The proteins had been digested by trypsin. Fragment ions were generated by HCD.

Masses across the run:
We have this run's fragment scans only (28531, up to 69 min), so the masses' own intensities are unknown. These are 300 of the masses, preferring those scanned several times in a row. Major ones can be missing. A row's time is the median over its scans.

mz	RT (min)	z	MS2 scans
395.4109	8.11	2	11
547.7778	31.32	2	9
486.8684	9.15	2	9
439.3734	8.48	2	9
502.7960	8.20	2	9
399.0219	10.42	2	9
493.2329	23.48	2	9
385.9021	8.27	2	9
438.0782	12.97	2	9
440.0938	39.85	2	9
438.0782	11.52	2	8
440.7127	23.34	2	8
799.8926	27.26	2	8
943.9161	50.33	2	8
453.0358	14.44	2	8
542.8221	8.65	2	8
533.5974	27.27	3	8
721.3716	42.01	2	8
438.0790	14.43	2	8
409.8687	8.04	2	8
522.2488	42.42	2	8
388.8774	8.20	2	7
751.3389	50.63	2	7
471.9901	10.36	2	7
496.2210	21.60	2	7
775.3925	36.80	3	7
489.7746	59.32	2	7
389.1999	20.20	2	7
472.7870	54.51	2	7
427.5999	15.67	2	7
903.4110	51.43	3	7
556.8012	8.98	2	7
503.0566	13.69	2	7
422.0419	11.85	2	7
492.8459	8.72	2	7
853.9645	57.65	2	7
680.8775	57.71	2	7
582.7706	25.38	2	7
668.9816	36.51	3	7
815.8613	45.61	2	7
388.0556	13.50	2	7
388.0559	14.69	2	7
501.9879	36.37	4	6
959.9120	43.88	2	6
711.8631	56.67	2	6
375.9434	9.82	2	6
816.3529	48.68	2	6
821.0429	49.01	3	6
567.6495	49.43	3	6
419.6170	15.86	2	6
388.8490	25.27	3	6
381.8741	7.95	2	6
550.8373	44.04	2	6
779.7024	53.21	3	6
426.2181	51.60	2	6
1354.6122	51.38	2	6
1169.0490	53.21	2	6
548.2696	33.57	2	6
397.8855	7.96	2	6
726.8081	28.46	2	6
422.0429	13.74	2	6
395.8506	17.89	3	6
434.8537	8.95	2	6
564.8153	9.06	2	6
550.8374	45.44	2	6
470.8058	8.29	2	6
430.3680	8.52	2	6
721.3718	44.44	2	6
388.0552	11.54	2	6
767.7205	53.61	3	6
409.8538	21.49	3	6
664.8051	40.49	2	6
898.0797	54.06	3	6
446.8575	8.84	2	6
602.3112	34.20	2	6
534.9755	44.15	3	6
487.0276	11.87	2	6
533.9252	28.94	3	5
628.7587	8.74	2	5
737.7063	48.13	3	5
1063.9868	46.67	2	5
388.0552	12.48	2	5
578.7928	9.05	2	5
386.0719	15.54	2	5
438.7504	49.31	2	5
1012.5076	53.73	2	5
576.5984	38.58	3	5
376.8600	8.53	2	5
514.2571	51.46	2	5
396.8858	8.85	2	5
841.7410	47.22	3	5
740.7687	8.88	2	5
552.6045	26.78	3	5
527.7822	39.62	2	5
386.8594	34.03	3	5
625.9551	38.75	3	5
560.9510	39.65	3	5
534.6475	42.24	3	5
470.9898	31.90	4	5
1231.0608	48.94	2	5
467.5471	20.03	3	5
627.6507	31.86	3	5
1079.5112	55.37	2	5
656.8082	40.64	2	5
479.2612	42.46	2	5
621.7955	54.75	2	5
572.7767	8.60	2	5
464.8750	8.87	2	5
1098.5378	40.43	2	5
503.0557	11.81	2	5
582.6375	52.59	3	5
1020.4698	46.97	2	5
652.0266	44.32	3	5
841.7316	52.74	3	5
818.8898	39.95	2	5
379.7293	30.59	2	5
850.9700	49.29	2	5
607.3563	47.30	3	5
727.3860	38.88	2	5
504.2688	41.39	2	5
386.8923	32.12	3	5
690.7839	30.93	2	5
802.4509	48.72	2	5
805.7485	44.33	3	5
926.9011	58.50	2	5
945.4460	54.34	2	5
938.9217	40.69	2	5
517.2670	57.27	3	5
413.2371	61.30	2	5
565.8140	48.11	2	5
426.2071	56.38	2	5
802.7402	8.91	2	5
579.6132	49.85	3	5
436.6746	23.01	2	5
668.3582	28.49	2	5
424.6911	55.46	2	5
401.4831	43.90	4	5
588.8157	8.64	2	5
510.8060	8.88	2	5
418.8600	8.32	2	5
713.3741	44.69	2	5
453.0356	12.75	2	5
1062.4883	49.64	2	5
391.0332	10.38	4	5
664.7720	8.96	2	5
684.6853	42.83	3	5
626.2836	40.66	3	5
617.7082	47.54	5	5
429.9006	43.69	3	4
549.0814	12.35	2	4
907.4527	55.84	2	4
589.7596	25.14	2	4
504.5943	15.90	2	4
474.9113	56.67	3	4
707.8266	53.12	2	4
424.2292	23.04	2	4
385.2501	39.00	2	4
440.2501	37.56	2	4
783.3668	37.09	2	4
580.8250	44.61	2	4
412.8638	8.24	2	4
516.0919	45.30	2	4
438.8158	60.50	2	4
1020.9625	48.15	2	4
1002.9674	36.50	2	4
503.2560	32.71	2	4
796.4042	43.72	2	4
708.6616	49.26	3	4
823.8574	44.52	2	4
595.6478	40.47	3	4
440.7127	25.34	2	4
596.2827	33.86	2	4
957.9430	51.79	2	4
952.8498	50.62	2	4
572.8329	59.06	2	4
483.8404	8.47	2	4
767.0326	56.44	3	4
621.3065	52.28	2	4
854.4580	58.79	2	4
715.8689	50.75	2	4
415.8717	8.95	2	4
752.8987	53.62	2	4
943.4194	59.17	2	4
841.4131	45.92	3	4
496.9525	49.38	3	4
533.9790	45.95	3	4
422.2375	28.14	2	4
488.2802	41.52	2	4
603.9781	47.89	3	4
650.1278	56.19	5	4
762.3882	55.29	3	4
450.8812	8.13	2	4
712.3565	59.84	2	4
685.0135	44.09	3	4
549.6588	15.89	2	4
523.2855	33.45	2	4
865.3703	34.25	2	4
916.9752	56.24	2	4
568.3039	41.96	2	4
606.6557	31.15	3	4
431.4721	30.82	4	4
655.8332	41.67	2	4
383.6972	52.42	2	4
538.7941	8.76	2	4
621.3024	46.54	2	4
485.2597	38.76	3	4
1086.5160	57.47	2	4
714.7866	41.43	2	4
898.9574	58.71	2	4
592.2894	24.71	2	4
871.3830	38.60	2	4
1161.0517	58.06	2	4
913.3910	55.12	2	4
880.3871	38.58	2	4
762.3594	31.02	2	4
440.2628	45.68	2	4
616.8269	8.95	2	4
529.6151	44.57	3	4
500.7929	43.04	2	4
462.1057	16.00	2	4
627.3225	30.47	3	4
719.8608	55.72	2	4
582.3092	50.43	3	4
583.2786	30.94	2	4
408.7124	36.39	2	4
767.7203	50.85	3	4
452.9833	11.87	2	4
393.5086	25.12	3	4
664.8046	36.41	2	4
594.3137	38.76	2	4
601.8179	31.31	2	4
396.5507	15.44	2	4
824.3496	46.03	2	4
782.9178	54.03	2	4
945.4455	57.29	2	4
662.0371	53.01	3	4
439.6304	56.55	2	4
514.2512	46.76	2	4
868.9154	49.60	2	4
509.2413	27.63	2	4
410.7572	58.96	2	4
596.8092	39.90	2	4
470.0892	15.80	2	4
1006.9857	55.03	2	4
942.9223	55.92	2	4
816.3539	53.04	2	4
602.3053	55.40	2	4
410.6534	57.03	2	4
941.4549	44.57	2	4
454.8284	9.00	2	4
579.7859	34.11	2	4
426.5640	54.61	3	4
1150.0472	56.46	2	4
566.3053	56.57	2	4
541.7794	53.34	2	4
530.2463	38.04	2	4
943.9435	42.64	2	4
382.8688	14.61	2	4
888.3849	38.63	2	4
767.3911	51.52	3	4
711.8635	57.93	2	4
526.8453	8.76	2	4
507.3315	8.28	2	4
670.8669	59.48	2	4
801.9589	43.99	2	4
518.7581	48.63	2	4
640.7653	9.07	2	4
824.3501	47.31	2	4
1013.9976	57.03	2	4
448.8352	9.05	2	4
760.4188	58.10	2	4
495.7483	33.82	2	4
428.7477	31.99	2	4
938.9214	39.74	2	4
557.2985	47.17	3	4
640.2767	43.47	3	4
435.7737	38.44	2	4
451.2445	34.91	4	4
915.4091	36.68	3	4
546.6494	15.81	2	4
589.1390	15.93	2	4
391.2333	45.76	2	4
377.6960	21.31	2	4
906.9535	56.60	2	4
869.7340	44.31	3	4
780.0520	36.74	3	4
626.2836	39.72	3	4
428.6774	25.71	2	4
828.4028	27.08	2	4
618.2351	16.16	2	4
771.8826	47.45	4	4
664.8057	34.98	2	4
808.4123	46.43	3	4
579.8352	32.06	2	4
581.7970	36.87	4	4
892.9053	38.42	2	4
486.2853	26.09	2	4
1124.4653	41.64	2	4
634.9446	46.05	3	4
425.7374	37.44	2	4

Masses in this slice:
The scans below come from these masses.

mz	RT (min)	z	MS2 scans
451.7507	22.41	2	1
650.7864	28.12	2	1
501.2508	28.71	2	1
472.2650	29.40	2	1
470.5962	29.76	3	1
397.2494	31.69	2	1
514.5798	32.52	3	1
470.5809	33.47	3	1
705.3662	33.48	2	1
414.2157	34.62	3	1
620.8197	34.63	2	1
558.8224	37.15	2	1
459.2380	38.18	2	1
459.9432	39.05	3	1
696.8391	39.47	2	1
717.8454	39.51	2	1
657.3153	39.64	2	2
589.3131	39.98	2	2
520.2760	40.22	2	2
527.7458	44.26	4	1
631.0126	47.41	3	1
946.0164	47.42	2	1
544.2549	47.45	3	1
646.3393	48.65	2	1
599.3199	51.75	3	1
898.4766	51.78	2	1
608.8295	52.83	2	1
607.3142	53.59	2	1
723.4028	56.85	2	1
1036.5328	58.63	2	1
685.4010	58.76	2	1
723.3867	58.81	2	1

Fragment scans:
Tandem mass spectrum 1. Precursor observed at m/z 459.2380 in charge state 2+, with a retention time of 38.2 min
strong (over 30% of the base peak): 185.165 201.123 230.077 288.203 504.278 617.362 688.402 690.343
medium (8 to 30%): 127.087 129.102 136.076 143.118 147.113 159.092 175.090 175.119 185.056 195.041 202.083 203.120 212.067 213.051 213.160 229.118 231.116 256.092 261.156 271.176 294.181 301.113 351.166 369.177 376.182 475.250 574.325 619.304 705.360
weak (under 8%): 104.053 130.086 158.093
Leading candidate: DNAISELR
Estimated confidence: 99%
Identified fragments:
175.119: y1
288.203: y2
504.278: y4
617.362: y5
688.402: y6
230.077: b2
301.113: b3
158.093: y1-NH3
271.176: y2-NH3
212.067: b2-H2O
213.051: b2-NH3
202.083: a2
201.123: int IS

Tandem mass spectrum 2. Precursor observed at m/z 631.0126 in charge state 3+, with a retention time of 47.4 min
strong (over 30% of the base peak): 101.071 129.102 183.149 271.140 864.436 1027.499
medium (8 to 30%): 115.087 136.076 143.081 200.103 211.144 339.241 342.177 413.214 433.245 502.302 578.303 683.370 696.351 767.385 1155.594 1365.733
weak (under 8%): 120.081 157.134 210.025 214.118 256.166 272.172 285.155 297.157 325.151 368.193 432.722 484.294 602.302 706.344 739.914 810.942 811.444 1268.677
Leading candidate: AAQAAIPIKYPANYRPF
Estimated confidence: 99%
Identified fragments:
696.351: y5
767.385: y6
864.436: y7
432.722: y7 2+
1027.499: y8
1155.594: y9
578.303: y9 2+
1268.677: y10
1365.733: y11
683.370: y11 2+
739.914: y12 2+
810.942: y14 2+
143.081: b2
271.140: b3
342.177: b4
413.214: b5
325.151: b4-NH3
115.087: a2
183.149: int IP-CO
200.103: int AQ
211.144: int IP
256.166: int AAI
339.241: int PIK
502.302: int PIKY
602.302: int PANYR
101.071: immonium Q
120.081: immonium F
136.076: immonium Y
811.444: y14 2+ iso1

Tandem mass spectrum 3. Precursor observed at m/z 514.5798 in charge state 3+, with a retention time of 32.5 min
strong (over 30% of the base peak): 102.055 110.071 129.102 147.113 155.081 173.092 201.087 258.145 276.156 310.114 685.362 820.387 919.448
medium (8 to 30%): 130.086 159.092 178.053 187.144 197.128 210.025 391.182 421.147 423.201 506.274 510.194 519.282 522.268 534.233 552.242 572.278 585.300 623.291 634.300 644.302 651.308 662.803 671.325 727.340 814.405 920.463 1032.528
Leading candidate: AEGDHLVWDKDEK
Estimated confidence: 99%
Identified fragments:
147.113: y1
276.156: y2
391.182: y3
519.282: y4
634.300: y5
820.387: y6
919.448: y7
1032.528: y8
585.300: y9 2+
671.325: y11 2+
201.087: b2
510.194: b5
129.102: y1-H2O
130.086: y1-NH3
258.145: y2-H2O
662.803: y11-NH3 2+
727.340: y12-NH3 2+
173.092: a2
310.114: int GDH
423.201: int GDHL
102.055: immonium E
110.071: immonium H
159.092: immonium W

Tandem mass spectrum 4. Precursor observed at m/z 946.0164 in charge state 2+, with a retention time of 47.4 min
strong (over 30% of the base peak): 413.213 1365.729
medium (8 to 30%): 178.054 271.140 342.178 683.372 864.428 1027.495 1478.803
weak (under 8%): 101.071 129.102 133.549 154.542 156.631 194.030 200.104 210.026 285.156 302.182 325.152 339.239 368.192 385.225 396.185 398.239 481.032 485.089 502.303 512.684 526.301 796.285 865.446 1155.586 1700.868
Same neutral mass as scan 2, in a different charge state and at about the same time. Recurring here: that scan's b3, b4, b5, y7, y8, y9, y11 and y11 2+.
Leading candidate: AAQAAIPIKYPANYRPF
Estimated confidence: 90%
Identified fragments:
864.428: y7
1027.495: y8
1155.586: y9
1365.729: y11
683.372: y11 2+
1478.803: y12
271.140: b3
342.178: b4
413.213: b5
526.301: b6
325.152: b4-NH3
396.185: b5-NH3
200.104: int AQ
339.239: int PIK
502.303: int PIKY
101.071: immonium Q

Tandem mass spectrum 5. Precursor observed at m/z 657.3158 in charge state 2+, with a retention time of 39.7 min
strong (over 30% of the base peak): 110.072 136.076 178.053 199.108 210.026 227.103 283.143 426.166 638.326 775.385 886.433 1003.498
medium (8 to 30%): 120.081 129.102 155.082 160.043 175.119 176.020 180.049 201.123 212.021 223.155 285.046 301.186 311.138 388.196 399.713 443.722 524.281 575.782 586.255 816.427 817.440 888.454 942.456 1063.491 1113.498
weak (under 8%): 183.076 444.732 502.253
Leading candidate: YFDIHNSVYR
Estimated confidence: 99%
Identified fragments:
175.119: y1
524.281: y4
638.326: y5
775.385: y6
388.196: y6 2+
444.732: y7 2+
1003.498: y8
502.253: y8 2+
575.782: y9 2+
311.138: b2
426.166: b3
283.143: a2
110.072: immonium H
120.081: immonium F
136.076: immonium Y

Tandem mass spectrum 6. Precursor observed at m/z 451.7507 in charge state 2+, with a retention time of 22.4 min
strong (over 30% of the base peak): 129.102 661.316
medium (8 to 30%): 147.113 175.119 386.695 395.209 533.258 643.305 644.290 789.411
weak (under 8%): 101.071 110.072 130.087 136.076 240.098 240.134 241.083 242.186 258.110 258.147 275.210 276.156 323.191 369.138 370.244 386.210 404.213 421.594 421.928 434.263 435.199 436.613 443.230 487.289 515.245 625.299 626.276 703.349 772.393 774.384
Leading candidate: IKQEQEK
Estimated confidence: 90%
Identified fragments:
147.113: y1
276.156: y2
404.213: y3
533.258: y4
661.316: y5
789.411: y6
395.209: y6 2+
242.186: b2
370.244: b3
129.102: y1-H2O
130.087: y1-NH3
258.147: y2-H2O
515.245: y4-H2O
643.305: y5-H2O
644.290: y5-NH3
386.695: y6-NH3 2+
240.098: int QE-H2O
258.110: int QE
101.071: immonium Q

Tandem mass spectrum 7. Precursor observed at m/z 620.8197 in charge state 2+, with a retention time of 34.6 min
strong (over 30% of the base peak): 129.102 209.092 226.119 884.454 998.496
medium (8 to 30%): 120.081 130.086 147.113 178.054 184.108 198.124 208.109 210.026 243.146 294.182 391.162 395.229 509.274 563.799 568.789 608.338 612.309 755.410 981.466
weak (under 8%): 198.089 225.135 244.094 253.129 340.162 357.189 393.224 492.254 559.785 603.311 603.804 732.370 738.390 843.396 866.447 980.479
Leading candidate: NKNEFVNTFK
Estimated confidence: 99%
Identified fragments:
147.113: y1
294.182: y2
395.229: y3
509.274: y4
608.338: y5
755.410: y6
884.454: y7
998.496: y8
563.799: y9 2+
243.146: b2
357.189: b3
732.370: b6
129.102: y1-H2O
130.086: y1-NH3
738.390: y6-NH3
866.447: y7-H2O
980.479: y8-H2O
981.466: y8-NH3
225.135: b2-H2O
226.119: b2-NH3
340.162: b3-NH3
612.309: prec-NH3 2+
244.094: int NE
391.162: int NEF
120.081: immonium F

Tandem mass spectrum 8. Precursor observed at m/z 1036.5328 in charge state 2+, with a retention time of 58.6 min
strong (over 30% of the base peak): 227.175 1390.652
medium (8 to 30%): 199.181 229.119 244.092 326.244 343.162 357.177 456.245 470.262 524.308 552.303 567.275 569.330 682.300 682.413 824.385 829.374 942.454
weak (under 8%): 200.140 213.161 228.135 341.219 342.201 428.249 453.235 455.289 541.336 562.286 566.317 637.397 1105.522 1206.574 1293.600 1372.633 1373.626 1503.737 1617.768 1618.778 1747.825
Leading candidate: ILVENLPSTYLFDYQEK
Estimated confidence: 99%
Identified fragments:
567.275: y4
682.300: y5
829.374: y6
942.454: y7
1105.522: y8
1206.574: y9
1293.600: y10
1390.652: y11
1503.737: y12
1617.768: y13
227.175: b2
326.244: b3
455.289: b4
569.330: b5
682.413: b6
1372.633: y11-H2O
1373.626: y11-NH3
552.303: b5-NH3
199.181: a2
541.336: a5
200.140: int NL-CO
213.161: int LV
228.135: int NL
229.119: int VE
244.092: int EN
342.201: int LVE
343.162: int VEN
357.177: int ENL
456.245: int LVEN
562.286: int PSTYL
1618.778: y13 iso1

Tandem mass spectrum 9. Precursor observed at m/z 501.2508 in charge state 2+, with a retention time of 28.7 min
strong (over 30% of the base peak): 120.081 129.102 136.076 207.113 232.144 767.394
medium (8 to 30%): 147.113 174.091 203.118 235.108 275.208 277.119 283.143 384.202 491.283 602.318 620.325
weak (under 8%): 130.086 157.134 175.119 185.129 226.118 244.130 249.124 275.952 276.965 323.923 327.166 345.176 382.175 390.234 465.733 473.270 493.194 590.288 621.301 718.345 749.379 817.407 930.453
Leading candidate: AYFETDKK
Estimated confidence: 99%
Identified fragments:
147.113: y1
275.208: y2
390.234: y3
491.283: y4
620.325: y5
767.394: y6
384.202: y6 2+
930.453: y7
465.733: y7 2+
235.108: b2
382.175: b3
129.102: y1-H2O
130.086: y1-NH3
473.270: y4-H2O
602.318: y5-H2O
749.379: y6-H2O
207.113: a2
244.130: int DK
249.124: int FE-CO
277.119: int FE
327.166: int TDK-H2O
345.176: int TDK
493.194: int FETD
120.081: immonium F
136.076: immonium Y

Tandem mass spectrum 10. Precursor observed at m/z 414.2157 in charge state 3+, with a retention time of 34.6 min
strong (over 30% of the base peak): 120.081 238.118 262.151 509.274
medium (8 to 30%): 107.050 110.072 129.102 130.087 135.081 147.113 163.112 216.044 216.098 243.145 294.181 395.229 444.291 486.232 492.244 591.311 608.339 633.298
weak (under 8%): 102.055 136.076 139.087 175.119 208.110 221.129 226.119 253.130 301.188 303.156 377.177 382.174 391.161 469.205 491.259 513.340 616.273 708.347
The same neutral mass as scan 7, at another charge and at about the same time. The peaks in common include scan 7's b2, y1, y2, y3, y4 and y5.
Leading candidate: NKNEFVNTFK
Estimated confidence: 99%
Identified fragments:
147.113: y1
294.181: y2
395.229: y3
509.274: y4
608.339: y5
243.145: b2
486.232: b4
633.298: b5
129.102: y1-H2O
130.087: y1-NH3
491.259: y4-H2O
492.244: y4-NH3
591.311: y5-NH3
226.119: b2-NH3
469.205: b4-NH3
616.273: b5-NH3
216.098: int NT
391.161: int NEF
102.055: immonium E
120.081: immonium F

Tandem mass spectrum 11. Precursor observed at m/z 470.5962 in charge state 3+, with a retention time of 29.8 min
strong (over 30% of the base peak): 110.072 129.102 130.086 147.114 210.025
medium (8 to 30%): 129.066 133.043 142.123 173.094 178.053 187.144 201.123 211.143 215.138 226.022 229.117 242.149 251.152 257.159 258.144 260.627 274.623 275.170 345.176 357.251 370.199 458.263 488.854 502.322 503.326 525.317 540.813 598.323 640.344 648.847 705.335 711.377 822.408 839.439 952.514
Leading candidate: LTDKLQADHLQK
Estimated confidence: 99%
Identified fragments:
147.114: y1
275.170: y2
525.317: y4
640.344: y5
711.377: y6
839.439: y7
952.514: y8
540.813: y9 2+
598.323: y10 2+
648.847: y11 2+
215.138: b2
458.263: b4
129.102: y1-H2O
130.086: y1-NH3
257.159: y2-H2O
258.144: y2-NH3
822.408: y7-NH3
187.144: a2
242.149: int LQ
251.152: int HL
345.176: int TDK
110.072: immonium H

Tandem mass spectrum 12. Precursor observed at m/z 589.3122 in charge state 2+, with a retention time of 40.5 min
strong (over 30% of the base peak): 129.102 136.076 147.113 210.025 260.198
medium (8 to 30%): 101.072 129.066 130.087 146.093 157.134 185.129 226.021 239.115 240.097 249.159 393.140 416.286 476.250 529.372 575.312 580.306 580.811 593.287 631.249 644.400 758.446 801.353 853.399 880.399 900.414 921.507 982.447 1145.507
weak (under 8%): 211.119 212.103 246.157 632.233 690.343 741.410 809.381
Leading candidate: QQYNDIGVLK
Estimated confidence: 99%
Identified fragments:
147.113: y1
260.198: y2
416.286: y4
529.372: y5
644.400: y6
758.446: y7
921.507: y8
129.102: y1-H2O
130.087: y1-NH3
741.410: y7-NH3
239.115: b2-H2O
240.097: b2-NH3
631.249: b5-H2O
632.233: b5-NH3
801.353: b7-H2O
101.072: a1
580.306: prec-H2O 2+
393.140: int YND
136.076: immonium Y
580.811: prec-H2O 2+ iso1
Likely co-fragmented peptide: YLTDKYEYDVTEAR [z=3] - y2 246.157, y4 476.250, y5 575.312, y6 690.343, y8 982.447, y9 1145.507

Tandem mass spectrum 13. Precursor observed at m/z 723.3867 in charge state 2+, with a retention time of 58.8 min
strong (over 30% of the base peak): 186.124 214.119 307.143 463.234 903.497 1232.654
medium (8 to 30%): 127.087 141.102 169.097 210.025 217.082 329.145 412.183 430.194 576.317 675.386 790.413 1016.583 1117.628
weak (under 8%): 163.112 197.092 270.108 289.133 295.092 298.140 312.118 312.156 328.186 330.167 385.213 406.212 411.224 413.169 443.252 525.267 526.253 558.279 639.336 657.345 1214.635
Leading candidate: NVDTLLDVIGVC[Carbamidomethyl]K
Estimated confidence: 99%
Identified fragments:
307.143: y2
406.212: y3
463.234: y4
576.317: y5
675.386: y6
790.413: y7
903.497: y8
1016.583: y9
1117.628: y10
1232.654: y11
214.119: b2
329.145: b3
430.194: b4
289.133: y2-H2O
443.252: y8-H2O 2+
1214.635: y11-H2O
197.092: b2-NH3
312.118: b3-NH3
412.183: b4-H2O
413.169: b4-NH3
525.267: b5-H2O
526.253: b5-NH3
639.336: b6-NH3
186.124: a2
217.082: int DT
312.156: int DTL-H2O
328.186: int LDV
330.167: int DTL

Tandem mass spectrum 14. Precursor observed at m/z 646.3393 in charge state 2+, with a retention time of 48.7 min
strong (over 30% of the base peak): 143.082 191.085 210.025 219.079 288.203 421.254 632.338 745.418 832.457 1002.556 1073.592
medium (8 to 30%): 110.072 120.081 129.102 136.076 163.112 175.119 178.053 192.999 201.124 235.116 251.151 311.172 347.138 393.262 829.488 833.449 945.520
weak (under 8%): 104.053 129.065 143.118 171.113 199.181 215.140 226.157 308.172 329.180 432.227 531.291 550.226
Leading candidate: SMAGLSLTQDLR
Estimated confidence: 99%
Identified fragments:
175.119: y1
288.203: y2
531.291: y4
632.338: y5
745.418: y6
832.457: y7
1002.556: y9
1073.592: y10
219.079: b2
347.138: b4
191.085: a2
129.065: int AG
143.118: int GL-CO
171.113: int GL
201.124: int LS
215.140: int LT
329.180: int AGLS
104.053: immonium M

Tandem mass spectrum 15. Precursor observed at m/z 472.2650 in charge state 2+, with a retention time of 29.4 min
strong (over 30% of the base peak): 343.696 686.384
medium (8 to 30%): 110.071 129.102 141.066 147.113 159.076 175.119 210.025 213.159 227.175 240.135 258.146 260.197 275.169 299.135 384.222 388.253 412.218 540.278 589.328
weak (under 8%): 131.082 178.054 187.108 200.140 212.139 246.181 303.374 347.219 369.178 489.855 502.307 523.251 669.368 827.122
Leading candidate: ASVPSNIQK
Estimated confidence: 99%
Identified fragments:
147.113: y1
275.169: y2
388.253: y3
502.307: y4
589.328: y5
686.384: y6
343.696: y6 2+
159.076: b2
258.146: b3
669.368: b7
129.102: y1-H2O
384.222: y7-H2O 2+
141.066: b2-H2O
240.135: b3-H2O
131.082: a2
187.108: int SV
299.135: int PSN
412.218: int PSNI
540.278: int PSNIQ

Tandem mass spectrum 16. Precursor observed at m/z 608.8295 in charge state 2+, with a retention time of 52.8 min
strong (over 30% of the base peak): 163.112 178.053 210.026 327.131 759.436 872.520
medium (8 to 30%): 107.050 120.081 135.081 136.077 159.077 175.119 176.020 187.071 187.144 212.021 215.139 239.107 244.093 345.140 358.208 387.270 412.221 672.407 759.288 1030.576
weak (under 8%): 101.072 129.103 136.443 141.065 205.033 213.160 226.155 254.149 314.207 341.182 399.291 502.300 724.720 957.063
Leading candidate: DAGTISGLN[Deamidated]VLR
Estimated confidence: 98%
Identified fragments:
175.119: y1
387.270: y3
502.300: y4
672.407: y6
759.436: y7
872.520: y8
187.071: b2
244.093: b3
345.140: b4
327.131: b4-H2O
159.077: a2
187.144: int TI-CO
213.160: int VL
215.139: int TI

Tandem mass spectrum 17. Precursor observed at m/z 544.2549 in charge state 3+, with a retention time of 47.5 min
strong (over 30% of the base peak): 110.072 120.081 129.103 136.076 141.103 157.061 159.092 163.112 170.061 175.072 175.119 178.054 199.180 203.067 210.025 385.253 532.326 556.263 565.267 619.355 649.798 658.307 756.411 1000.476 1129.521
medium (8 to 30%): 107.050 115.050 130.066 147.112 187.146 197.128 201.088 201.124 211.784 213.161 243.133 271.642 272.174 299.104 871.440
Leading candidate: SDLWEEDHSFPIR
Estimated confidence: 99%
Identified fragments:
175.119: y1
385.253: y3
532.326: y4
619.355: y5
756.411: y6
871.440: y7
1000.476: y8
1129.521: y9
565.267: y9 2+
658.307: y10 2+
203.067: b2
556.263: y9-H2O 2+
649.798: y10-NH3 2+
175.072: a2
110.072: immonium H
120.081: immonium F
159.092: immonium W

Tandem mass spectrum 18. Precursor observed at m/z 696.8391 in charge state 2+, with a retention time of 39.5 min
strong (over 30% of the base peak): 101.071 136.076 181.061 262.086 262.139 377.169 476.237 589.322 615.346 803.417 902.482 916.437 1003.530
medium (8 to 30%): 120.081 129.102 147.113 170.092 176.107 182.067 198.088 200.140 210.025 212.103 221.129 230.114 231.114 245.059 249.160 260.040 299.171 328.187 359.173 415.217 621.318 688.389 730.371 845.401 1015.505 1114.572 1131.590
Leading candidate: NM[Oxidation]QTVDVIVDDK
Estimated confidence: 99%
Identified fragments:
147.113: y1
262.139: y2
377.169: y3
476.237: y4
589.322: y5
688.389: y6
803.417: y7
902.482: y8
1003.530: y9
1131.590: y10
262.086: b2
129.102: y1-H2O
1114.572: y10-NH3
198.088: b2-CH4SO
245.059: b2-NH3
212.103: int QT-H2O
230.114: int QT
328.187: int DVI
415.217: int TVDV
101.071: immonium Q

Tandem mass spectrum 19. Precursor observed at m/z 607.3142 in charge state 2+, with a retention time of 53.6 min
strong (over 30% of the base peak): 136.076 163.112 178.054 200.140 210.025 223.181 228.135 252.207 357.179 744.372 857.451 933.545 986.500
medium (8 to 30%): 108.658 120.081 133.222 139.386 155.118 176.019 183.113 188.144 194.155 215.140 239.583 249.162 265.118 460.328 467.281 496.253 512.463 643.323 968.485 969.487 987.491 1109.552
Leading candidate: NLELTFSSFR
Estimated confidence: 99%
Identified fragments:
496.253: y4
643.323: y5
744.372: y6
857.451: y7
986.500: y8
228.135: b2
357.179: b3
968.485: y8-H2O
200.140: a2
215.140: int LT
120.081: immonium F
969.487: y8-H2O iso1

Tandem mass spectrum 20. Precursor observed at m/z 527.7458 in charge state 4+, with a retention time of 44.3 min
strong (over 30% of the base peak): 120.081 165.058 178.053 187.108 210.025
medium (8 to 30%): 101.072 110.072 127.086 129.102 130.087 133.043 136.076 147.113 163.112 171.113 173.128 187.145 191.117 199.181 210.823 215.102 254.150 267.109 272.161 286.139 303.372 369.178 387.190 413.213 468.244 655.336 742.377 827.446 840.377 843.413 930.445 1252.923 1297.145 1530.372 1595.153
Leading candidate: DVATVAFC[Carbamidomethyl]DAQSTSEIHEK
Estimated confidence: 99%
Identified fragments:
147.113: y1
413.213: y3
655.336: y5
742.377: y6
843.413: y7
930.445: y8
215.102: b2
286.139: b3
387.190: b4
129.102: y1-H2O
130.087: y1-NH3
369.178: b4-H2O
468.244: b5-H2O
187.108: a2
171.113: int VA
254.150: int VAT-H2O
267.109: int HE
272.161: int VAT
101.072: immonium Q
110.072: immonium H
120.081: immonium F
133.043: immonium C(cam)

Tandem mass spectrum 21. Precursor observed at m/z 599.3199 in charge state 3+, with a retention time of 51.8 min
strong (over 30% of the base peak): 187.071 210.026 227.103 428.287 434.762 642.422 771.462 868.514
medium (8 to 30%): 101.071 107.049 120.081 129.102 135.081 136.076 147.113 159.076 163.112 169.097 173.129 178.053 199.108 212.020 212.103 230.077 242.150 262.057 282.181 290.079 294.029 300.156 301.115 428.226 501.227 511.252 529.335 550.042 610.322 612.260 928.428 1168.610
Leading candidate: DALQTVDNAPELTPALK
Estimated confidence: 99%
Identified fragments:
147.113: y1
428.287: y4
529.335: y5
642.422: y6
771.462: y7
868.514: y8
434.762: y8 2+
187.071: b2
300.156: b3
129.102: y1-H2O
511.252: b5-H2O
610.322: b6-H2O
159.076: a2
169.097: int AP
199.108: int TP
227.103: int PE
230.077: int DN
242.150: int LQ
282.181: int PAL
301.115: int DNA
101.071: immonium Q

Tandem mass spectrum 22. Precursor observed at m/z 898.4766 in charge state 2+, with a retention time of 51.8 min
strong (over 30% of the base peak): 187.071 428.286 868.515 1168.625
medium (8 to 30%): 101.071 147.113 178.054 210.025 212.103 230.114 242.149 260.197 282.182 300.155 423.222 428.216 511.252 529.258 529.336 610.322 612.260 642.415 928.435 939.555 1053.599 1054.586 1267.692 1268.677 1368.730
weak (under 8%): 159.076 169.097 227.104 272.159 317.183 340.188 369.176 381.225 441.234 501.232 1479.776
The same neutral mass as scan 21, at another charge and at about the same time. Shared peaks include that scan's b2, b3, y1, y4, y5, y6 and y8.
Leading candidate: DALQTVDNAPELTPALK
Estimated confidence: 99%
Identified fragments:
147.113: y1
260.197: y2
428.286: y4
529.336: y5
642.415: y6
868.515: y8
939.555: y9
1053.599: y10
1168.625: y11
1267.692: y12
1368.730: y13
187.071: b2
300.155: b3
428.216: b4
529.258: b5
928.435: b9
1479.776: y14-NH3
511.252: b5-H2O
610.322: b6-H2O
159.076: a2
272.159: a3
169.097: int AP
212.103: int QT-H2O
227.104: int PE
230.114: int QT
242.149: int LQ
282.182: int PAL
340.188: int PEL
441.234: int PELT
101.071: immonium Q

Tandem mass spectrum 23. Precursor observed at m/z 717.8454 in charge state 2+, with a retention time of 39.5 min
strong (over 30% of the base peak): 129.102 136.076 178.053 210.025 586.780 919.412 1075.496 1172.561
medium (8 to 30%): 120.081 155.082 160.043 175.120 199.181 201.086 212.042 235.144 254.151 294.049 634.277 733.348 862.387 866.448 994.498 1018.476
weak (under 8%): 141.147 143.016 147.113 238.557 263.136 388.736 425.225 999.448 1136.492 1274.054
Leading candidate: YVPGVGEVTNEDR
Estimated confidence: 99%
Identified fragments:
175.120: y1
634.277: y5
733.348: y6
862.387: y7
919.412: y8
1018.476: y9
1075.496: y10
1172.561: y11
586.780: y11 2+
263.136: b2
235.144: a2
155.082: int PG
254.151: int VPG
136.076: immonium Y

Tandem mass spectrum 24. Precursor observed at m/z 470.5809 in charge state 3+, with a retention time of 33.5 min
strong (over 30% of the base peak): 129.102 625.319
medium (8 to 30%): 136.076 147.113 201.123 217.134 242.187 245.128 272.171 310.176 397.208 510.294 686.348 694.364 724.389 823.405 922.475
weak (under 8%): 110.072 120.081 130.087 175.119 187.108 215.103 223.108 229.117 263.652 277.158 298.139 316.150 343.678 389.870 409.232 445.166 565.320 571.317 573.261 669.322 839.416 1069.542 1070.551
Leading candidate: LKGGNTDVDISYK
Estimated confidence: 99%
Identified fragments:
147.113: y1
310.176: y2
397.208: y3
510.294: y4
625.319: y5
724.389: y6
839.416: y7
242.187: b2
571.317: b6
686.348: b7
343.678: b7 2+
129.102: y1-H2O
130.087: y1-NH3
277.158: b6-H2O 2+
669.322: b7-NH3
187.108: int DV-CO
201.123: int IS
215.103: int DV
229.117: int DI
298.139: int TDV-H2O
316.150: int TDV
136.076: immonium Y
Likely co-fragmented peptide: LKPFVEEGVHPR [z=3] - y1 175.119, y2 272.171, y3 409.232, y5 565.320, y6 694.364, y7 823.405, y8 922.475, y9 1069.542

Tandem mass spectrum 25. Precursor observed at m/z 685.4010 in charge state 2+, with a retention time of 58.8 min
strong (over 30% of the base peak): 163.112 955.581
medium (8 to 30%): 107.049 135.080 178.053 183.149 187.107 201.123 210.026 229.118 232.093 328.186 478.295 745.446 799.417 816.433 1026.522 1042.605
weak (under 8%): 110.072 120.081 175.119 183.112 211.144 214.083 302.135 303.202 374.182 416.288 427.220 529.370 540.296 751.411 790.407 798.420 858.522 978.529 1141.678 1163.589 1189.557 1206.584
Leading candidate: LDVSPITDIIGVK
Estimated confidence: 99%
Identified fragments:
303.202: y3
416.288: y4
529.370: y5
745.446: y7
858.522: y8
955.581: y9
478.295: y9 2+
1042.605: y10
1141.678: y11
229.118: b2
328.186: b3
201.123: a2
302.135: int DVS
427.220: int PITD

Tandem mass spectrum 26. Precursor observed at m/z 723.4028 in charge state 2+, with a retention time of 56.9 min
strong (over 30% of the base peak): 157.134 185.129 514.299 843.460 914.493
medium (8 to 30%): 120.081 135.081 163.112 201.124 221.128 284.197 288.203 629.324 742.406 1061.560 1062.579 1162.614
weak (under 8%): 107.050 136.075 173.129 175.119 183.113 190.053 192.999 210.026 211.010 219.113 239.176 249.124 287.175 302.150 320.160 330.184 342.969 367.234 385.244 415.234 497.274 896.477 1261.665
Leading candidate: ALVTFATIDPELR
Estimated confidence: 99%
Identified fragments:
175.119: y1
288.203: y2
514.299: y4
629.324: y5
742.406: y6
843.460: y7
914.493: y8
1061.560: y9
1162.614: y10
185.129: b2
284.197: b3
385.244: b4
497.274: y4-NH3
896.477: y8-H2O
367.234: b4-H2O
157.134: a2
173.129: int VT-CO
183.113: int VT-H2O
201.124: int VT
219.113: int FA
221.128: int TF-CO
249.124: int TF
302.150: int TFA-H2O
320.160: int TFA
120.081: immonium F

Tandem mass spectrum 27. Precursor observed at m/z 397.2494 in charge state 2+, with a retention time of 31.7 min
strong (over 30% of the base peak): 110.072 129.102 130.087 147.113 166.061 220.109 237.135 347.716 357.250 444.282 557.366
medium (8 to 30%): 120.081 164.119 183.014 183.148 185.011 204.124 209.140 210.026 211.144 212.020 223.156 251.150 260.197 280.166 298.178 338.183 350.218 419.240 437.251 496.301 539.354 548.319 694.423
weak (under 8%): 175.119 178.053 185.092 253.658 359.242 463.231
Leading candidate: VHLSPLK
Estimated confidence: 99%
Identified fragments:
147.113: y1
260.197: y2
357.250: y3
444.282: y4
557.366: y5
694.423: y6
347.716: y6 2+
237.135: b2
350.218: b3
437.251: b4
129.102: y1-H2O
130.087: y1-NH3
539.354: y5-H2O
419.240: b4-H2O
209.140: a2
183.148: int PL-CO
185.092: int SP
211.144: int PL
223.156: int HL-CO
251.150: int HL
280.166: int LSP-H2O
298.178: int LSP
338.183: int HLS
110.072: immonium H

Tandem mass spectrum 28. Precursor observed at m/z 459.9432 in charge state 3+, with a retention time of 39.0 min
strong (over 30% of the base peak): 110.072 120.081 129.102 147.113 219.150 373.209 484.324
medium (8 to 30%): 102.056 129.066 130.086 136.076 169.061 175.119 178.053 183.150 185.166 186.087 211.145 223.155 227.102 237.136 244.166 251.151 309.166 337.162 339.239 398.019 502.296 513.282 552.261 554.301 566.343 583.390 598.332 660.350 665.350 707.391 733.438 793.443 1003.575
Leading candidate: FVKPIKLEFEK
Estimated confidence: 99%
Identified fragments:
147.113: y1
552.261: y4
665.350: y5
793.443: y6
1003.575: y8
502.296: y8 2+
566.343: y9 2+
129.102: y1-H2O
130.086: y1-NH3
219.150: a2
339.239: int KPI
102.056: immonium E
120.081: immonium F

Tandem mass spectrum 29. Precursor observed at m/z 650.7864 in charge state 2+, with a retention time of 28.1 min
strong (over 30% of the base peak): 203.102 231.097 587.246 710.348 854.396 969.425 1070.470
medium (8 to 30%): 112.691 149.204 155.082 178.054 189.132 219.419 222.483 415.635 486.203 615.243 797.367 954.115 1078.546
Leading candidate: TETDGSPSTSYR
Estimated confidence: 90%
Identified fragments:
710.348: y6
854.396: y8
969.425: y9
1070.470: y10
231.097: b2
203.102: a2

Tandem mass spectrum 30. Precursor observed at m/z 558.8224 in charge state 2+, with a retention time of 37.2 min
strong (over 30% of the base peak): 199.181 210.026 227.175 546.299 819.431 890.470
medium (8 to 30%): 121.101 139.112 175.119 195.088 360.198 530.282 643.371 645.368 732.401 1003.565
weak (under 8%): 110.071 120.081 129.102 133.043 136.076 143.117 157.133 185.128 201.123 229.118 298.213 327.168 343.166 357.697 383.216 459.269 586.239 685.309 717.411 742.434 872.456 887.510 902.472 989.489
Leading candidate: LLASSVSVANR
Estimated confidence: 90%
Other contenders: ILASSVSVANR (prob. 10%)
Identified fragments (first sequence):
175.119: y1
360.198: y3
459.269: y4
546.299: y5
645.368: y6
732.401: y7
819.431: y8
890.470: y9
227.175: b2
298.213: b3
357.697: y7-H2O 2+
872.456: y9-H2O
199.181: a2
157.133: int LA-CO
185.128: int LA

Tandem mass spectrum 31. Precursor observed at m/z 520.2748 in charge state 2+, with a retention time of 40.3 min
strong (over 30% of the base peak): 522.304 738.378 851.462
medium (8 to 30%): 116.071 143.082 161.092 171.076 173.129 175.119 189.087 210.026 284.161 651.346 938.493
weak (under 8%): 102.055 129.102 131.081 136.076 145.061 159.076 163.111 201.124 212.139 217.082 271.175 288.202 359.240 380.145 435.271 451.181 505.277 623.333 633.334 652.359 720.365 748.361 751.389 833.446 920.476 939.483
Leading candidate: TSLSEYAIR
Estimated confidence: 99%
Identified fragments:
175.119: y1
288.202: y2
359.240: y3
522.304: y4
651.346: y5
738.378: y6
851.462: y7
938.493: y8
189.087: b2
271.175: y2-NH3
505.277: y4-NH3
633.334: y5-H2O
720.365: y6-H2O
833.446: y7-H2O
920.476: y8-H2O
171.076: b2-H2O
284.161: b3-H2O
161.092: a2
173.129: int SL-CO
201.124: int SL
217.082: int SE
380.145: int SEY
451.181: int SEYA
102.055: immonium E
136.076: immonium Y

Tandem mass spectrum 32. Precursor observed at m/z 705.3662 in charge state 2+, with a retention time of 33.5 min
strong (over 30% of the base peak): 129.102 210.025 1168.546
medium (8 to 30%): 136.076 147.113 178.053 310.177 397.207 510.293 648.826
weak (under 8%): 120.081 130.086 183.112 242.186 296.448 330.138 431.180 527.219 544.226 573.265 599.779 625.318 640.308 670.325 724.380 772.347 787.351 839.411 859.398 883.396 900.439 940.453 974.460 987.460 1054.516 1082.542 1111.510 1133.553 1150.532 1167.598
Same neutral mass as scan 24, at another charge and at about the same time. The peaks in common include scan 24's b2, y1, y2, y3, y4, y5, y6 and y7.
Leading candidate: LKGGNTDVDISYK
Estimated confidence: 99%
Identified fragments:
147.113: y1
310.177: y2
397.207: y3
510.293: y4
625.318: y5
724.380: y6
839.411: y7
940.453: y8
1054.516: y9
1111.510: y10
1168.546: y11
648.826: y12 2+
242.186: b2
900.439: b9
129.102: y1-H2O
130.086: y1-NH3
1150.532: y11-H2O
640.308: y12-NH3 2+
1082.542: b11-H2O
330.138: int GGNT
431.180: int TDVD
136.076: immonium Y

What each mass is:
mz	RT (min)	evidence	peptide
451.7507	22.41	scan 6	IKQEQEK
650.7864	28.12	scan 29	TETDGSPSTSYR
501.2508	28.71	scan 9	AYFETDKK
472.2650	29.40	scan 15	ASVPSNIQK
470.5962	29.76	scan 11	LTDKLQADHLQK
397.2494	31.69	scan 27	VHLSPLK
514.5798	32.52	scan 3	AEGDHLVWDKDEK
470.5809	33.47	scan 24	LKGGNTDVDISYK
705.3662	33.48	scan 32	LKGGNTDVDISYK
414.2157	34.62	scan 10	NKNEFVNTFK
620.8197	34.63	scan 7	NKNEFVNTFK
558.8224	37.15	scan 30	LLASSVSVANR
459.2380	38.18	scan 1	DNAISELR
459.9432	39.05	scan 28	FVKPIKLEFEK
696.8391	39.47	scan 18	NM[Oxidation]QTVDVIVDDK
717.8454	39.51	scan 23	YVPGVGEVTNEDR
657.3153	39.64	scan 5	YFDIHNSVYR
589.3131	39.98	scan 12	QQYNDIGVLK
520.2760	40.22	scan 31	TSLSEYAIR
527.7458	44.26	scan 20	DVATVAFC[Carbamidomethyl]DAQSTSEIHEK
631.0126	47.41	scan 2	AAQAAIPIKYPANYRPF
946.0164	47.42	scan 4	AAQAAIPIKYPANYRPF
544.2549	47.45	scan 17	SDLWEEDHSFPIR
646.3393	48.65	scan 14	SMAGLSLTQDLR
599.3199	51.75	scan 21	DALQTVDNAPELTPALK
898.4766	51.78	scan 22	DALQTVDNAPELTPALK
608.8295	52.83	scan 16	DAGTISGLN[Deamidated]VLR
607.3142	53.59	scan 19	NLELTFSSFR
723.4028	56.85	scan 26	ALVTFATIDPELR
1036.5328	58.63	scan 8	ILVENLPSTYLFDYQEK
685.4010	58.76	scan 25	LDVSPITDIIGVK
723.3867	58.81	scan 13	NVDTLLDVIGVC[Carbamidomethyl]K